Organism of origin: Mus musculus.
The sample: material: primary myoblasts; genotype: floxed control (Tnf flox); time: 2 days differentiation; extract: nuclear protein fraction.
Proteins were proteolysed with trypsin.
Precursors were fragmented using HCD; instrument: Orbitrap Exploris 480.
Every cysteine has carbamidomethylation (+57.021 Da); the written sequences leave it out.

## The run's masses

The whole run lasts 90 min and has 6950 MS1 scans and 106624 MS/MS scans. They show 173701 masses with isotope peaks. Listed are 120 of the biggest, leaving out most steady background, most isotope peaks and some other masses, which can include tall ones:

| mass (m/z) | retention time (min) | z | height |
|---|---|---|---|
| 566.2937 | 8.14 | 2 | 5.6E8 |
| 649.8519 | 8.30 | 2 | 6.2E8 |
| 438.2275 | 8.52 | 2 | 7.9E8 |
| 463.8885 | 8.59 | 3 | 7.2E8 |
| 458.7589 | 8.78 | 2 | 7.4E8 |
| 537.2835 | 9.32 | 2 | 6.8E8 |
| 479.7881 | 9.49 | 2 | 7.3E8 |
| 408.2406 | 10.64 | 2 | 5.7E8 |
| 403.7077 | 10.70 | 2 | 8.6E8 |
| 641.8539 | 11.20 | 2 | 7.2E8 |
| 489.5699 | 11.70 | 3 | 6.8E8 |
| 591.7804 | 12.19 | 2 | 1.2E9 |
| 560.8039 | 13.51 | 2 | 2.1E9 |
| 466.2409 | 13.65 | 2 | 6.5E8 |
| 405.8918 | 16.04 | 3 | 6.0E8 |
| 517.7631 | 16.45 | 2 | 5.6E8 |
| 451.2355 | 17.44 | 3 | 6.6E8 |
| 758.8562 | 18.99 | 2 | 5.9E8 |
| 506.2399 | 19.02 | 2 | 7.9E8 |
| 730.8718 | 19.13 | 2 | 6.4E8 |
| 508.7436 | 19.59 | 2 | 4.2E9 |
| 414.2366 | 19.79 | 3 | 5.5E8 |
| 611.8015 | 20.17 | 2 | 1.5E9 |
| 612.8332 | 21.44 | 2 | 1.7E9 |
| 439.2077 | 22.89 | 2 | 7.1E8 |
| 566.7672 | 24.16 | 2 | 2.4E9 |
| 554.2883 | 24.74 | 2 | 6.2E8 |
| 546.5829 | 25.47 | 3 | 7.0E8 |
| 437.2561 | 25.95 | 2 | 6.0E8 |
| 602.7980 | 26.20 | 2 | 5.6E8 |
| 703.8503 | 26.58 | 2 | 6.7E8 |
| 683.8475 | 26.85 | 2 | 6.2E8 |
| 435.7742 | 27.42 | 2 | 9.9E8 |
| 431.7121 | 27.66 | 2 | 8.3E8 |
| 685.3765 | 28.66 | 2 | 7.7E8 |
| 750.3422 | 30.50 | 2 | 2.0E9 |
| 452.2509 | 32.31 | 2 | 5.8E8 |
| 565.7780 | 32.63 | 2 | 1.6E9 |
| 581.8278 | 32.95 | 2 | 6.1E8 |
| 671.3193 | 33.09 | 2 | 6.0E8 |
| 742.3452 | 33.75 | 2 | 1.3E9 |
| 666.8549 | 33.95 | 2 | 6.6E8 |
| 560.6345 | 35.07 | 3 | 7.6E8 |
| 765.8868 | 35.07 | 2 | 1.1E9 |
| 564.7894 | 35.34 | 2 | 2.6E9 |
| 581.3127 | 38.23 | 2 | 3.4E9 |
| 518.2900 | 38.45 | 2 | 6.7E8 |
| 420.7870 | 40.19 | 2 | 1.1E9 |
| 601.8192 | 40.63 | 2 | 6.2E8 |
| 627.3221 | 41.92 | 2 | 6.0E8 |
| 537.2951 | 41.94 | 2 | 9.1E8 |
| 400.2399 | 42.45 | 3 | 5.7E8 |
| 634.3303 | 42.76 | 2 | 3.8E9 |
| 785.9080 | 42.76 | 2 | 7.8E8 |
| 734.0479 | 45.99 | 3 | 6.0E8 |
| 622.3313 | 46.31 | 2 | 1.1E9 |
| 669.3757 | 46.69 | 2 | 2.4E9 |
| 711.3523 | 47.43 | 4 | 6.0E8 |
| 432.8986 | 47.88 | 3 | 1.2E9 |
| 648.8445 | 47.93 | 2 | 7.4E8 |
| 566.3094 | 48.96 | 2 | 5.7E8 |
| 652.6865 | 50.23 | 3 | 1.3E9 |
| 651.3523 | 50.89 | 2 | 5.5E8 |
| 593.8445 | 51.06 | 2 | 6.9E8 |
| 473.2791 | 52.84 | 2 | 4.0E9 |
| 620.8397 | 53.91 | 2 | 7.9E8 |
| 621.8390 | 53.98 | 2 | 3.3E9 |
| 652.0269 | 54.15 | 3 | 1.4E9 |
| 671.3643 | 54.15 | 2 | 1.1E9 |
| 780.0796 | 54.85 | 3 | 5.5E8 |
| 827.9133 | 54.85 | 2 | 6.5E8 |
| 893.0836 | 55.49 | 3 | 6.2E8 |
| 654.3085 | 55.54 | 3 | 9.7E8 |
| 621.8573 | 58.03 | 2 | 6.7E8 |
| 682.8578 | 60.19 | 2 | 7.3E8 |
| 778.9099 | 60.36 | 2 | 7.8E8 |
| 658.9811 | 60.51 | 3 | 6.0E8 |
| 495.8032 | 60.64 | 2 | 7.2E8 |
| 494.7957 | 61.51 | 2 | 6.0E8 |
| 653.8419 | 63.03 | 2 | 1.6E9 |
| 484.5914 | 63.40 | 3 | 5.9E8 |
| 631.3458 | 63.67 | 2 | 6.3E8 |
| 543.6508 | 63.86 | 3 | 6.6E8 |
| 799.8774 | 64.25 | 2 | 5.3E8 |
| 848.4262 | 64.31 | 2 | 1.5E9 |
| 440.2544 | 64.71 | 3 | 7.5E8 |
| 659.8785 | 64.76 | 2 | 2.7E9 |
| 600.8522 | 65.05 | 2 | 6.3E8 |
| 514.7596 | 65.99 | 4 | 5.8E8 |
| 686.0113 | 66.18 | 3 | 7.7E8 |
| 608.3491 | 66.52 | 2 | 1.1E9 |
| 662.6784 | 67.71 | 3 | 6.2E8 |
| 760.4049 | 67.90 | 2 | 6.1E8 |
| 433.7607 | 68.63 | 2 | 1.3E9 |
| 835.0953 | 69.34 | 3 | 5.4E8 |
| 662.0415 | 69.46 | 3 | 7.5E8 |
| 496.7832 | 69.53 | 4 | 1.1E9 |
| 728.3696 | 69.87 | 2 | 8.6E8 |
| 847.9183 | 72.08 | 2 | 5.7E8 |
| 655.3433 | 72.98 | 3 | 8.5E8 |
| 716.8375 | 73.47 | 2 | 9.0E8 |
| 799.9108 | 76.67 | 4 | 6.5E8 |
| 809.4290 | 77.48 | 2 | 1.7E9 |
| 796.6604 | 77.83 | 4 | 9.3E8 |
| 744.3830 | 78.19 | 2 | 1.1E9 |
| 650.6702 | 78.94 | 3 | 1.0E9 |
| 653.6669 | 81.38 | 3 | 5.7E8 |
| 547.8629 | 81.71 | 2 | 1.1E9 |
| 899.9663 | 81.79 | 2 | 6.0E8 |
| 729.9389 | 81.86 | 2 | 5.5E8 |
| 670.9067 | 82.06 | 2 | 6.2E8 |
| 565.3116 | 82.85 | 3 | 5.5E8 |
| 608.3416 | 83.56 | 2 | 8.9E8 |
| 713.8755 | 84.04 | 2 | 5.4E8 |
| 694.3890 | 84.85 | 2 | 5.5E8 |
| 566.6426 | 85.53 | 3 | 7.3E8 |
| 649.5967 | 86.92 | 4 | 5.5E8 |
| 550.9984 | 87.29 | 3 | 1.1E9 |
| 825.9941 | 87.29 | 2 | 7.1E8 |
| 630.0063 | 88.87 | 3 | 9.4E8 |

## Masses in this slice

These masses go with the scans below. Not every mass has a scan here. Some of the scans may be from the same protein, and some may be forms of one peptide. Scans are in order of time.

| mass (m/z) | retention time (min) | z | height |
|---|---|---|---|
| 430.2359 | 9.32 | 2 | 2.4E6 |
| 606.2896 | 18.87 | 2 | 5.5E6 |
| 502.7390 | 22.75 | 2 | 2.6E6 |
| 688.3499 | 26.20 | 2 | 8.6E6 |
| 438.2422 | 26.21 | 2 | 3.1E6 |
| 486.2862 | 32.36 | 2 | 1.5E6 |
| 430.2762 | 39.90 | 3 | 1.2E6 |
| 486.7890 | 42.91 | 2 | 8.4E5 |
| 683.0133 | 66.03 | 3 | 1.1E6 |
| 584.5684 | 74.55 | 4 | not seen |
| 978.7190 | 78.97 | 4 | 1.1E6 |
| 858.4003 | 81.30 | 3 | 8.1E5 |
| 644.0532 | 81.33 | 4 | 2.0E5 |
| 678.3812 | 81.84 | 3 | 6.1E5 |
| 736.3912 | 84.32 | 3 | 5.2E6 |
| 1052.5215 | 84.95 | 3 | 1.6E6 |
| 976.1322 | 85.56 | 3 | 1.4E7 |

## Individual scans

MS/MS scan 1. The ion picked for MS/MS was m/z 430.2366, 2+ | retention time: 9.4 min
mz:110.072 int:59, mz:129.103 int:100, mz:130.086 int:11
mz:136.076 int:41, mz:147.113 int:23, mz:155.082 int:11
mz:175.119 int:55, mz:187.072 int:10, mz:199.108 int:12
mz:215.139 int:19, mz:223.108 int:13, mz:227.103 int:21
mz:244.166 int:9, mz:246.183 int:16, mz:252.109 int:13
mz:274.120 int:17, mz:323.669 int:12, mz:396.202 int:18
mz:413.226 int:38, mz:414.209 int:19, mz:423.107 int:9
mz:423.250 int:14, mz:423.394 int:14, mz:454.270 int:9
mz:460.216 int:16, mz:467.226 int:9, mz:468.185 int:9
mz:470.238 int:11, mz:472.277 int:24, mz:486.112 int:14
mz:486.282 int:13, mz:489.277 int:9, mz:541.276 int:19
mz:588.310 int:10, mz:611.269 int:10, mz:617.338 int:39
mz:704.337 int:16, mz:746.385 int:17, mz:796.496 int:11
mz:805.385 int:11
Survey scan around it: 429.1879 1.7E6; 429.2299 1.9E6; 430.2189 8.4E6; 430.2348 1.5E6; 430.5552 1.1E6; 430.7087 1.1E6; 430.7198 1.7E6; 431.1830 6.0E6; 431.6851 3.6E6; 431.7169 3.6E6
Ions assigned:
y1 175.12
a2 215.14
b4-H2O 467.23
y4 489.28
y5 617.34
y6 746.39
Best hit: LEQNSIR (confidence 0.98)
Source protein: Slit homolog 2 protein (Slit2, Q9R1B9)
Likely interfering peptide: QAGEVTYADAHK, charge 3, m/z 430.54; its peaks: y1 147.11, y4 470.24, y5 541.28, y6 704.34, y7 805.39

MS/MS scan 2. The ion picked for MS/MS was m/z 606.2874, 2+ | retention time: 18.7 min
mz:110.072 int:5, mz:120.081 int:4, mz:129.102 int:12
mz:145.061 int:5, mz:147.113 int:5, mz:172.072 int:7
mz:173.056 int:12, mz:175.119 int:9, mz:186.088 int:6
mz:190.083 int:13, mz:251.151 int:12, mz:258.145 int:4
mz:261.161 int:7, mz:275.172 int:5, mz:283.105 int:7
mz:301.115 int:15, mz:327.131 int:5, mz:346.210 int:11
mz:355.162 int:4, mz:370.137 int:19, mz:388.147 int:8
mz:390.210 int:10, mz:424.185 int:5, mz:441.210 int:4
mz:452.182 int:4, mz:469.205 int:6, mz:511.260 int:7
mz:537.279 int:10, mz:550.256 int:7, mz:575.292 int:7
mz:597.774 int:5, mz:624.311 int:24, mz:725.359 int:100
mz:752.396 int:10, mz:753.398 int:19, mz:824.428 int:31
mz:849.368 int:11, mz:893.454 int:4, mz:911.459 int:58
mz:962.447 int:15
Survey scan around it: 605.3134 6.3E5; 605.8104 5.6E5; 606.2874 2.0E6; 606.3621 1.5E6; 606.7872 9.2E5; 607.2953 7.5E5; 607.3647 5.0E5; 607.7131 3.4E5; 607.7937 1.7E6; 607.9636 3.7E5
Ions assigned:
immonium F 120.08
a2 145.06
b2 173.06
y1 175.12
internal GQ 186.09
b3-H2O 283.11
b3 301.12
b4-H2O 370.14
b4 388.15
y3 390.21
b5-H2O 469.21
y9-H2O++ 511.26
y4 537.28
prec-NH3++ 597.77
y5 624.31
y6 725.36
y7 824.43
y8-H2O 893.45
y8 911.46
Best hit: DGQSVTSFSQR (confidence 0.99)
Source protein: Chondroitin sulfate proteoglycan 4 (Cspg4, Q8VHY0)

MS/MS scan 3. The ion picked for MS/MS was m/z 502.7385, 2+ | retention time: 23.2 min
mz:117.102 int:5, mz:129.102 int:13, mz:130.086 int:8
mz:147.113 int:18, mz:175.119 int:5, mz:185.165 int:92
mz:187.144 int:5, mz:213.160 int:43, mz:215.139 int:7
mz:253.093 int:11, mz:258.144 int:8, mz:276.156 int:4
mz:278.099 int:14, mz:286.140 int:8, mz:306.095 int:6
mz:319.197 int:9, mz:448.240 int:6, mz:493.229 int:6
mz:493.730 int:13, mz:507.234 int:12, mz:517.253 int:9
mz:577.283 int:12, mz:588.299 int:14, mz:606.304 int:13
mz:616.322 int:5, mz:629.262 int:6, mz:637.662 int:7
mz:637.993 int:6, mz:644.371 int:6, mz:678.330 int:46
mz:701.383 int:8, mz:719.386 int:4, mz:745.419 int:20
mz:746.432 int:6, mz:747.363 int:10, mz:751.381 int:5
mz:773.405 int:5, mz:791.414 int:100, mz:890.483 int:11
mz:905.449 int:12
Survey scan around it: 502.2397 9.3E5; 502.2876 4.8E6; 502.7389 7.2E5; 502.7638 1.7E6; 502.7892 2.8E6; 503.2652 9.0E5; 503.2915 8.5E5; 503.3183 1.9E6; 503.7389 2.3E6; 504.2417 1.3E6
Ions assigned:
y1 175.12
prec-H2O++ 493.73
y4 517.25
y5 616.32
y6 747.36
Best hit: QEMVNMPR (confidence 0.90)
Source protein: Focadhesin (Focad, A2AKG8)
Likely interfering peptide: LVITEETAK, charge 2, m/z 502.29; its peaks: y1 147.11, b2 213.16, y3 319.20, y4 448.24, y5 577.28, y6 678.33, y7 791.41, y8 890.48

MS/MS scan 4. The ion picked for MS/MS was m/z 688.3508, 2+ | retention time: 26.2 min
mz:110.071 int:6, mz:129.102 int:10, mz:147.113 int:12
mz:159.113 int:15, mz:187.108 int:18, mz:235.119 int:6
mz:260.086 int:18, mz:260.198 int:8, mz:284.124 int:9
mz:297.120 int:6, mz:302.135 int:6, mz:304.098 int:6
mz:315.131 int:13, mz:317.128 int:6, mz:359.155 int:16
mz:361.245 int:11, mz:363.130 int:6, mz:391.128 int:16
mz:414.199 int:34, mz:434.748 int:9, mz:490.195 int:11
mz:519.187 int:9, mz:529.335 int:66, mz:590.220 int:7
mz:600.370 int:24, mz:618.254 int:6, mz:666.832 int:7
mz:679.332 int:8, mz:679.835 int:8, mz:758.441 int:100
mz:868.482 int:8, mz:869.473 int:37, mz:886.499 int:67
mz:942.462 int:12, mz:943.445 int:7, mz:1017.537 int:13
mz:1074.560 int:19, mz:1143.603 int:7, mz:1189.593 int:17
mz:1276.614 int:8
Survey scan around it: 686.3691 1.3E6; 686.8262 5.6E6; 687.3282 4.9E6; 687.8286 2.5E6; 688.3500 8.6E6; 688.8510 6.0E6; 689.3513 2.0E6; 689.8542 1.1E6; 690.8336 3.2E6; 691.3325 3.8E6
Ions assigned:
y1-H2O 129.10
y1 147.11
a2 159.11
b2 187.11
internal SDG 260.09
y2 260.20
b3-H2O 284.12
b3 302.14
internal DGM 304.10
internal GMQ 317.13
b4 359.16
y3 361.25
internal SDGM 391.13
y9-H2O++ 434.75
b5 490.20
y5 529.34
y6 600.37
b6 618.25
prec-NH3++ 679.84
y8 758.44
y9-H2O 868.48
y9-NH3 869.47
y9 886.50
y10 1017.54
y11 1074.56
y12 1189.59
y13 1276.61
Best hit: VSDGMQASAPATLK (confidence 0.99)
Source protein: Chondroitin sulfate proteoglycan 4 (Cspg4, Q8VHY0)

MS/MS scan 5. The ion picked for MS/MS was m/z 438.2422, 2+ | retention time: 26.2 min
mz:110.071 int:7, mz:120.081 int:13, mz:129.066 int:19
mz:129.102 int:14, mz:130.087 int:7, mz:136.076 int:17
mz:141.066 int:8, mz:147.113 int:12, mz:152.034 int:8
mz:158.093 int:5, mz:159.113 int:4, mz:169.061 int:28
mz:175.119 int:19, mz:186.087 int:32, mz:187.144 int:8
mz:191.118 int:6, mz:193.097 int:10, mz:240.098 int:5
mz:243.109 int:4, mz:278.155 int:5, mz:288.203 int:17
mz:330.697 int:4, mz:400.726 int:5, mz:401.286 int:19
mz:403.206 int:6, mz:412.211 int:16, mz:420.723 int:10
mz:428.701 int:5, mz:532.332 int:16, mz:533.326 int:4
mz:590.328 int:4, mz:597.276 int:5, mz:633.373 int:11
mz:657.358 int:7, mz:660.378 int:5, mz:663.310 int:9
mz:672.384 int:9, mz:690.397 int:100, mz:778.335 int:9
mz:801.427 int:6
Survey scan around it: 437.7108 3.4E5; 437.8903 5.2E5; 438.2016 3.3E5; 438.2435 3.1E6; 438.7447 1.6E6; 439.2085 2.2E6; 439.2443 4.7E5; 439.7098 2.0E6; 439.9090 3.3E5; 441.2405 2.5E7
Ions assigned:
a2 158.09
b2-NH3 169.06
y1 175.12
b2 186.09
b3 243.11
y2 288.20
y7-H2O++ 400.73
y3 401.29
y4 532.33
y5 633.37
y6-H2O 672.38
y6 690.40
y7-NH3 801.43
Best hit: GQGTMLLR (confidence 0.99)
Source protein: Chondroitin sulfate proteoglycan 4 (Cspg4, Q8VHY0)

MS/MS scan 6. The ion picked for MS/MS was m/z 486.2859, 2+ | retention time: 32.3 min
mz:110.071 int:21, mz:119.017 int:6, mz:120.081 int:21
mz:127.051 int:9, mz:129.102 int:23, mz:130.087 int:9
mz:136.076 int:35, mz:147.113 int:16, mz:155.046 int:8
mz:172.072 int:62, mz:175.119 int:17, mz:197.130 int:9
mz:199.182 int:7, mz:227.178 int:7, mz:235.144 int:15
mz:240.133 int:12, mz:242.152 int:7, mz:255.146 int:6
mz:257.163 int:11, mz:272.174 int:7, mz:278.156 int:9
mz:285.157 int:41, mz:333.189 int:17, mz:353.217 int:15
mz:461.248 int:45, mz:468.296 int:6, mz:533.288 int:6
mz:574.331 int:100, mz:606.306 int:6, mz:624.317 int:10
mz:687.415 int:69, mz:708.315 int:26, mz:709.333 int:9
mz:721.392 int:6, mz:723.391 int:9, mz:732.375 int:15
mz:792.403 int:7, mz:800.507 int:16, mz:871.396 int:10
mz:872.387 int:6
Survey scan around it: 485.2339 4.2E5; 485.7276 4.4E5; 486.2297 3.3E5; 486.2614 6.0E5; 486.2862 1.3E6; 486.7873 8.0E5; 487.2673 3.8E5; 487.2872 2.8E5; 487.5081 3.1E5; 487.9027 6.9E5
Ions assigned:
b2-NH3 155.05
b2 172.07
y1 175.12
internal LL-CO 199.18
internal LL 227.18
internal LQ 242.15
a3 257.16
b3 285.16
y3 333.19
y4 461.25
y5 574.33
y6 687.42
y7 800.51
Best hit: GNLLLQGTR (confidence 0.99)
Source protein: Chondroitin sulfate proteoglycan 4 (Cspg4, Q8VHY0)

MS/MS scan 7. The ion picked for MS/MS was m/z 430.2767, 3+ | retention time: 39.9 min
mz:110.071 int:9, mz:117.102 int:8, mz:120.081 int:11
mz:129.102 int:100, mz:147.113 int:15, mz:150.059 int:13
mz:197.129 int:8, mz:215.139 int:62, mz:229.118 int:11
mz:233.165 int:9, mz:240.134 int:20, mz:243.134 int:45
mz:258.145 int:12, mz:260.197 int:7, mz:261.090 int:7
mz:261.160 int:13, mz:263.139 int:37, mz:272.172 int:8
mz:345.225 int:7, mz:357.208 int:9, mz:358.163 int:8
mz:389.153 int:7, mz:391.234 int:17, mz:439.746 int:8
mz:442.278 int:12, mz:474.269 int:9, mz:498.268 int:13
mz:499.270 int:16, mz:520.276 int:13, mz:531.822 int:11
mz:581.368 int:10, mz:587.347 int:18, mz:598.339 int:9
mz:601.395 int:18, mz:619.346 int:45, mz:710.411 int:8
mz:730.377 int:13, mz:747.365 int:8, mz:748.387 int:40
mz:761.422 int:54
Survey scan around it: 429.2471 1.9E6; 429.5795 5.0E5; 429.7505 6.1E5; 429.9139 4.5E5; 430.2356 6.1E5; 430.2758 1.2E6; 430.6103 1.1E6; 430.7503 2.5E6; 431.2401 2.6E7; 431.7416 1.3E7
Ions assigned:
immonium H 110.07
y3 345.23
y4 442.28
y9++ 531.82
Best hit: LIHLEIKPAVR (confidence 0.90)
Source protein: Dual specificity mitogen-activated protein kinase kinase 2 (Map2k2, Q63932)

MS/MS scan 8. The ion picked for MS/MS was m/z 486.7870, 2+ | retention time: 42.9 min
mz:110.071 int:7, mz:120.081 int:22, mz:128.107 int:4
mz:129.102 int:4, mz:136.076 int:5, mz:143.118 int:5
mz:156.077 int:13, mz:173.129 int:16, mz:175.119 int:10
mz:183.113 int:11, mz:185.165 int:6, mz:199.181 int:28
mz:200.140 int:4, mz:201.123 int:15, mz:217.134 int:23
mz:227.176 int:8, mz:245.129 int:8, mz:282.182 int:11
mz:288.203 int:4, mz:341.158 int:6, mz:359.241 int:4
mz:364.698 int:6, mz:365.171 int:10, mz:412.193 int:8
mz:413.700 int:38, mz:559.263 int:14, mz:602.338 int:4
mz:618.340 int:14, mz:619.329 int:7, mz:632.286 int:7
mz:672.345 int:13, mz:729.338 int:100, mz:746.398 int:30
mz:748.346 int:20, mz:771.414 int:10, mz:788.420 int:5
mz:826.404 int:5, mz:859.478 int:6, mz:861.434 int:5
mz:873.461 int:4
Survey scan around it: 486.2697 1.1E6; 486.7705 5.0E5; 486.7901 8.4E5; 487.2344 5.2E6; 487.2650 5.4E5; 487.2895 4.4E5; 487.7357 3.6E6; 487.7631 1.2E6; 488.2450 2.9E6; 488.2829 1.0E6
Ions assigned:
y1 175.12
a2 199.18
b2 227.18
y2 288.20
y3 359.24
y5 618.34
y6 746.40
y7 859.48
Best hit: LLQMQALR (confidence 0.99)
Source protein: Focadhesin (Focad, A2AKG8)

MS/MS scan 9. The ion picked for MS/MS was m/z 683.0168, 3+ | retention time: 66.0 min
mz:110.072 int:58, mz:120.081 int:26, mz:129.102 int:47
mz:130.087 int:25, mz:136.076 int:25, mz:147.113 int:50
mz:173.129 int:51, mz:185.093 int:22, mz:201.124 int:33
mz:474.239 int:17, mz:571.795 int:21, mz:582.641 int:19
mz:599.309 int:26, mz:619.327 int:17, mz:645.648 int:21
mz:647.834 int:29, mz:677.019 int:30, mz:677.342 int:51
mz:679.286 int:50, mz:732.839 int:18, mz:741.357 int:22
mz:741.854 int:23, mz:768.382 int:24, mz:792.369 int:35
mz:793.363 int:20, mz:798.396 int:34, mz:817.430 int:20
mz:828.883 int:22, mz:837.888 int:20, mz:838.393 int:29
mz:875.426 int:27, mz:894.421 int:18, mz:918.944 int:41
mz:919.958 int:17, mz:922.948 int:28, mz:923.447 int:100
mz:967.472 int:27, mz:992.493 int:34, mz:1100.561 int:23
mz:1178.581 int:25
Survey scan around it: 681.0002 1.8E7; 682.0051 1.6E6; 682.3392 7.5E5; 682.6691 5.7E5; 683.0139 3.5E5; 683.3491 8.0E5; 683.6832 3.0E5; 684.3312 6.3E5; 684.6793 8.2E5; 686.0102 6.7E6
Ions assigned:
immonium H 110.07
internal SLLC 474.24
b10++ 571.80
b6 619.33
prec-H2O+++ 677.02
prec-NH3+++ 677.34
y6 679.29
y7 792.37
y15++ 875.43
y16++ 918.94
y17++ 967.47
y9 992.49
y10 1178.58
Best hit: LPSPSHHLWSLLCDATGR (confidence 0.90)
Source protein: Focadhesin (Focad, A2AKG8)

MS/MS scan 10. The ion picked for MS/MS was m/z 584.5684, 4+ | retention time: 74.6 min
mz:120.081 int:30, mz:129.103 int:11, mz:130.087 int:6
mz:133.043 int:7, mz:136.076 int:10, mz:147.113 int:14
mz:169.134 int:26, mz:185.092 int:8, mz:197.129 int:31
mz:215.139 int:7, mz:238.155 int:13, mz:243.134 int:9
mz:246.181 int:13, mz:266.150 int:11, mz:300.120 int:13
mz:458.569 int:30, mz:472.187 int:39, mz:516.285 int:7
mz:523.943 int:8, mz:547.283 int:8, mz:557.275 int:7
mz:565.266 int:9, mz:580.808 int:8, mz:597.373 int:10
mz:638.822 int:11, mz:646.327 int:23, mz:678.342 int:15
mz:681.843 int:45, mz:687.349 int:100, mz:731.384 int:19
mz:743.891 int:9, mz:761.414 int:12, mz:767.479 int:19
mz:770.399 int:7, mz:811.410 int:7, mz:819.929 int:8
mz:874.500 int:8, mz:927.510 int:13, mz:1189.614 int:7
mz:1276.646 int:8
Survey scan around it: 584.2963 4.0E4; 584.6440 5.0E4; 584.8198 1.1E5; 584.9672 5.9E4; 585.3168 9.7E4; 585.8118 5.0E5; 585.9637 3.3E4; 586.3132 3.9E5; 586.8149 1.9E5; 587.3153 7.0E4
Ions assigned:
immonium F 120.08
immonium Y 136.08
y4-NH3++ 266.15
y8++ 516.29
y9++ 580.81
y10++ 646.33
y11++ 681.84
y12++ 731.38
b7 761.41
b8 874.50
Best hit: KDLLFGSIVAMEEPTRPIYR (confidence 0.90)
Source protein: Chondroitin sulfate proteoglycan 4 (Cspg4, Q8VHY0)

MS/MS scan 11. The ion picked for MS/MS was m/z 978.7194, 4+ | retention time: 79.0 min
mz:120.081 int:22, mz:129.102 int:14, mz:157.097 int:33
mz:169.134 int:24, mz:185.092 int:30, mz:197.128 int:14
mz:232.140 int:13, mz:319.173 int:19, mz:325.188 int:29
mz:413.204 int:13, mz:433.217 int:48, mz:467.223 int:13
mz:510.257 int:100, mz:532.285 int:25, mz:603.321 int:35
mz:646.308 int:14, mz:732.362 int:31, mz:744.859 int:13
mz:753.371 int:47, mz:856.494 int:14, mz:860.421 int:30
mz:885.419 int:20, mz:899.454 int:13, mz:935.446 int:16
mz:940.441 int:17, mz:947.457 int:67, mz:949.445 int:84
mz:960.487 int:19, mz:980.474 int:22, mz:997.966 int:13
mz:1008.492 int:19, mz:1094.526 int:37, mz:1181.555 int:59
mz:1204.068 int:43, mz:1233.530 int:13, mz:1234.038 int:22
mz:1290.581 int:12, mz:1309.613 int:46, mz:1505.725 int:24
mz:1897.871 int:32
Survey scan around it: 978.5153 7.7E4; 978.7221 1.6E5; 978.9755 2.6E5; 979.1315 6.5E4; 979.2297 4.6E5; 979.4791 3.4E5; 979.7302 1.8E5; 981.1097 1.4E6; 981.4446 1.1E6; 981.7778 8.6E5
Ions assigned:
immonium F 120.08
a2 157.10
internal PV-CO 169.13
b2 185.09
internal PV 197.13
y2 232.14
y3 319.17
internal PVQ 325.19
internal PSLD 413.20
y4 433.22
b5 467.22
internal PPSLD 510.26
y5 532.29
y6 603.32
y12-H2O++ 646.31
y7 732.36
y14-NH3++ 744.86
y14++ 753.37
y8 860.42
b9 899.45
b19-H2O++ 940.44
y9 947.46
b19++ 949.45
b20++ 997.97
y10 1094.53
y11 1181.56
b24++ 1204.07
y12 1309.61
y14 1505.73
b19 1897.87
Best hit: SPPNAGYLVMVSHGASAEEPPSLDPVQSFSQEAVNSGR (confidence 0.90)
Source protein: Chondroitin sulfate proteoglycan 4 (Cspg4, Q8VHY0)

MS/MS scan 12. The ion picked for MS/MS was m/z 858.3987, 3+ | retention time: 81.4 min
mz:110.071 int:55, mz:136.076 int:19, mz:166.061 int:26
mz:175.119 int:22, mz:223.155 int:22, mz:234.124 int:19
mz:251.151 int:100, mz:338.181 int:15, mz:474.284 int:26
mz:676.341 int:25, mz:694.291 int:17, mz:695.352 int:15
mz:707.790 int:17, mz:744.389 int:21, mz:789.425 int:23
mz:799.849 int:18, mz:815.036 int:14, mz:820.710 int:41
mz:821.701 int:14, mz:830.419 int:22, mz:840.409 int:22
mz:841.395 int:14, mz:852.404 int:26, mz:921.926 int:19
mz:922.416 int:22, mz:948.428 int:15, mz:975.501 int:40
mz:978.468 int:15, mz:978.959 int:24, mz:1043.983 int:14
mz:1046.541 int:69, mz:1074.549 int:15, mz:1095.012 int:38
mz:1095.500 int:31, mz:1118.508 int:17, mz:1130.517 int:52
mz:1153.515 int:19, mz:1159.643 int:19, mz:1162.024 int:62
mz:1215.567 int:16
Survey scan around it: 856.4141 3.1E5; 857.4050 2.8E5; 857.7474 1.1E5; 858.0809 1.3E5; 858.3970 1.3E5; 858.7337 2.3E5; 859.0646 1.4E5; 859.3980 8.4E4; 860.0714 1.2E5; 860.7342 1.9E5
Ions assigned:
immonium H 110.07
immonium Y 136.08
y1 175.12
a2 223.16
b2 251.15
b3 338.18
y3 474.28
y5 676.34
b11++ 707.79
y6 789.43
b13++ 799.85
y19+++ 820.71
prec-H2O+++ 852.40
y7 975.50
y8 1046.54
y17++ 1118.51
y18-NH3++ 1153.52
y9 1159.64
y18++ 1162.02
Best hit: LHSNNLYCDCHLAWLSDWLR (confidence 0.90)
Source protein: Slit homolog 2 protein (Slit2, Q9R1B9)

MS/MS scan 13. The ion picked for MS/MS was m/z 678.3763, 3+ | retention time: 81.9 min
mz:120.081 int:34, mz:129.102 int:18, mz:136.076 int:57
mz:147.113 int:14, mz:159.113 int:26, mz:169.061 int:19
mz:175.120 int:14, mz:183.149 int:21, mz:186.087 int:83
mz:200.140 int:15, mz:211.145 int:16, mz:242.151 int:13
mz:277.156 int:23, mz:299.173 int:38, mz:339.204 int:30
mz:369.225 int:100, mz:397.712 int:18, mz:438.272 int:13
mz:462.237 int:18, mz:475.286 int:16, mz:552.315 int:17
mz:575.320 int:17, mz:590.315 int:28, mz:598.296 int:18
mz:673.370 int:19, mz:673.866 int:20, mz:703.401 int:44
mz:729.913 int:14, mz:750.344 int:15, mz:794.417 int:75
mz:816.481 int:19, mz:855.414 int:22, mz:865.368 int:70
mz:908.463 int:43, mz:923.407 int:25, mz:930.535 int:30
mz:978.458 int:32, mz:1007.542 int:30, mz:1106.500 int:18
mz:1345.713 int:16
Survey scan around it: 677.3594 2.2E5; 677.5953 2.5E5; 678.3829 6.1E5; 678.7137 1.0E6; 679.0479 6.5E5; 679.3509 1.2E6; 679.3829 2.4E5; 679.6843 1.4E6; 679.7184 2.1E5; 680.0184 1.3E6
Ions assigned:
immonium Y 136.08
b2-NH3 169.06
y1 175.12
internal LP-CO 183.15
b2 186.09
internal LP 211.15
internal QI 242.15
internal IY 277.16
b3 299.17
internal PIQ 339.20
y3 369.23
y7++ 397.71
internal PIQV 438.27
b4 462.24
internal PIQVN 552.32
b5 575.32
y5 598.30
y12++ 673.37
y12++ iso1 673.87
y13++ 729.91
y7 794.42
y8 908.46
y9 1007.54
y12 1345.71
Best hit: GQIYILPIQVNPVNDPPR (confidence 0.99)
Source protein: Chondroitin sulfate proteoglycan 4 (Cspg4, Q8VHY0)
Likely interfering peptide: SYRDDIDLQNLIDSLQK, charge 3, m/z 679.35; its peaks: y1 147.11, y4 475.29, y5 590.32, y6 703.40, b6 750.34, y7 816.48, b7 865.37, y8 930.54, b8 978.46

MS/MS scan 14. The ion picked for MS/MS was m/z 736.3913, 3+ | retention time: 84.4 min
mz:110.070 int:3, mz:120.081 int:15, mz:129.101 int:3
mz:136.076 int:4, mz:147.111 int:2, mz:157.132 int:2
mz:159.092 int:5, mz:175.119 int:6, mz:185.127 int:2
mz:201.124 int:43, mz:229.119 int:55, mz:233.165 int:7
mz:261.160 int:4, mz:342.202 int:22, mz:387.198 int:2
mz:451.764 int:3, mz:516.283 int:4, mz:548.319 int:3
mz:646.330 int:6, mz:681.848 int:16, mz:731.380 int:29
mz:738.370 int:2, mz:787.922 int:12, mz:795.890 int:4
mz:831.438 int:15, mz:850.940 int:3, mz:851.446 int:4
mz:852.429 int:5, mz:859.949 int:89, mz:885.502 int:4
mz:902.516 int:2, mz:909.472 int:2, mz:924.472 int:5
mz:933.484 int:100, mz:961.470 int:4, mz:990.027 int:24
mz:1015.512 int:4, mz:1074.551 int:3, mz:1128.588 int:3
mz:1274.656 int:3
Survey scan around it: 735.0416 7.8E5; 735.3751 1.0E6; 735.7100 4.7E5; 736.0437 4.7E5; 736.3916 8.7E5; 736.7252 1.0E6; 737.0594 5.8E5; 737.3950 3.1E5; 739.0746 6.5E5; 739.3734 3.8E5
Relative to scan 10, the neutral mass is about 128.09 Da lighter. Shared peaks include that scan's y8++, y10++, y11++ and y12++.
Ions assigned:
immonium F 120.08
immonium Y 136.08
y1 175.12
a2 201.12
b2 229.12
internal LF-CO 233.17
internal LF 261.16
b3 342.20
y7++ 451.76
y8++ 516.28
y4 548.32
y10++ 646.33
y11++ 681.85
y12++ 731.38
y13++ 787.92
y14++ 831.44
y15-H2O++ 850.94
y15-H2O++ iso1 851.45
y15++ 859.95
y7-NH3 885.50
y7 902.52
y16-H2O++ 924.47
y16++ 933.48
y17++ 990.03
Best hit: DLLFGSIVAMEEPTRPIYR (confidence 0.99)
Source protein: Chondroitin sulfate proteoglycan 4 (Cspg4, Q8VHY0)

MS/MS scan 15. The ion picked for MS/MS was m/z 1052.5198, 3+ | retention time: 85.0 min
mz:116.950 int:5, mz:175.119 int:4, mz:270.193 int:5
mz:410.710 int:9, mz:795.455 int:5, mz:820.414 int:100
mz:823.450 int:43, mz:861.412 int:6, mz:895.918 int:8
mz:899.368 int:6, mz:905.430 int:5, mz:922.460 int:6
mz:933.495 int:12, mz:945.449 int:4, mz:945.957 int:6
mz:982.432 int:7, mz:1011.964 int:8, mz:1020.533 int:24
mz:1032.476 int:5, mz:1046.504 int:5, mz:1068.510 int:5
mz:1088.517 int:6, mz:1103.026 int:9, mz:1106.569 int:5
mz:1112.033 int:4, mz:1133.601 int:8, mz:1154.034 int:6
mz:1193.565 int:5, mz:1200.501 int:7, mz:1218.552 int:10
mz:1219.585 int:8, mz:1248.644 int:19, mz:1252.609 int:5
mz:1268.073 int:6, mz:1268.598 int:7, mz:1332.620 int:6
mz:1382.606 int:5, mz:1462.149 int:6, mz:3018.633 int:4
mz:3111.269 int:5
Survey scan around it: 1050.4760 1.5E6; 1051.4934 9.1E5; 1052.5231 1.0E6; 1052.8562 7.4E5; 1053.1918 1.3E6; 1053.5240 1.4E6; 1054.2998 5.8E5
Ions assigned:
y1 175.12
b2 270.19
y7++ 410.71
a7 795.46
y7 820.41
b7 823.45
b15++ 861.41
b16-H2O++ 895.92
y8 933.50
b17-H2O++ 945.45
b17-NH3++ 945.96
b18++ 1011.96
y9 1020.53
prec-H2O+++ 1046.50
b19++ 1068.51
b20-H2O++ 1103.03
b10 1106.57
b20++ 1112.03
y10 1133.60
y11 1248.64
Best hit: IRPEMPVPGELDEEESVDLSIPGACFLR (confidence 0.90)
Source protein: Focadhesin (Focad, A2AKG8)

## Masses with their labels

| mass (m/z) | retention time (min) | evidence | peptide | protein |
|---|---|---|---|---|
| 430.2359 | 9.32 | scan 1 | LEQNSIR | Slit2 |
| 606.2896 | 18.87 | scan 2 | DGQSVTSFSQR | Cspg4 |
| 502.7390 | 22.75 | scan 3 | QEMVNMPR | Focad |
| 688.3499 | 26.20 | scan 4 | VSDGMQASAPATLK | Cspg4 |
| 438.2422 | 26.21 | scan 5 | GQGTMLLR | Cspg4 |
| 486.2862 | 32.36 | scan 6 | GNLLLQGTR | Cspg4 |
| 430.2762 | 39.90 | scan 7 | LIHLEIKPAVR | Map2k2 |
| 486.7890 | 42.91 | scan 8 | LLQMQALR | Focad |
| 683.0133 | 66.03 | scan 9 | LPSPSHHLWSLLCDATGR | Focad |
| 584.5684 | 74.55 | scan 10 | KDLLFGSIVAMEEPTRPIYR | Cspg4 |
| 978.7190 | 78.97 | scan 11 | SPPNAGYLVMVSHGASAEEPPSLDPVQSFSQEAVNSGR | Cspg4 |
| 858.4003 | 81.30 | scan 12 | LHSNNLYCDCHLAWLSDWLR | Slit2 |
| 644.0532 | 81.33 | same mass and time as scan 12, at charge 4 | LHSNNLYCDCHLAWLSDWLR | Slit2 |
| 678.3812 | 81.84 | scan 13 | GQIYILPIQVNPVNDPPR | Cspg4 |
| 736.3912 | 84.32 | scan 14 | DLLFGSIVAMEEPTRPIYR | Cspg4 |
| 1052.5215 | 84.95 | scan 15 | IRPEMPVPGELDEEESVDLSIPGACFLR | Focad |
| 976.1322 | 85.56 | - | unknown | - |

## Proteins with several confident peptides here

- Scans 1 and 12: 2 peptides of Slit homolog 2 protein (Slit2, Q9R1B9). These scans cover residues 206-225 and 307-313 of its 1521 residues.
- Scans 2, 4, 5, 6, 10, 11, 13 and 14: 8 peptides of Chondroitin sulfate proteoglycan 4 (Cspg4, Q8VHY0). These scans cover residues 268-275, 538-555, 643-656, 837-845, 1066-1085, 1185-1195 and 1285-1322 of its 2327 residues.
- Scans 3, 8, 9 and 15: 4 peptides of Focadhesin (Focad, A2AKG8). These scans cover residues 108-115, 731-758, 781-788 and 1516-1533 of its 1798 residues.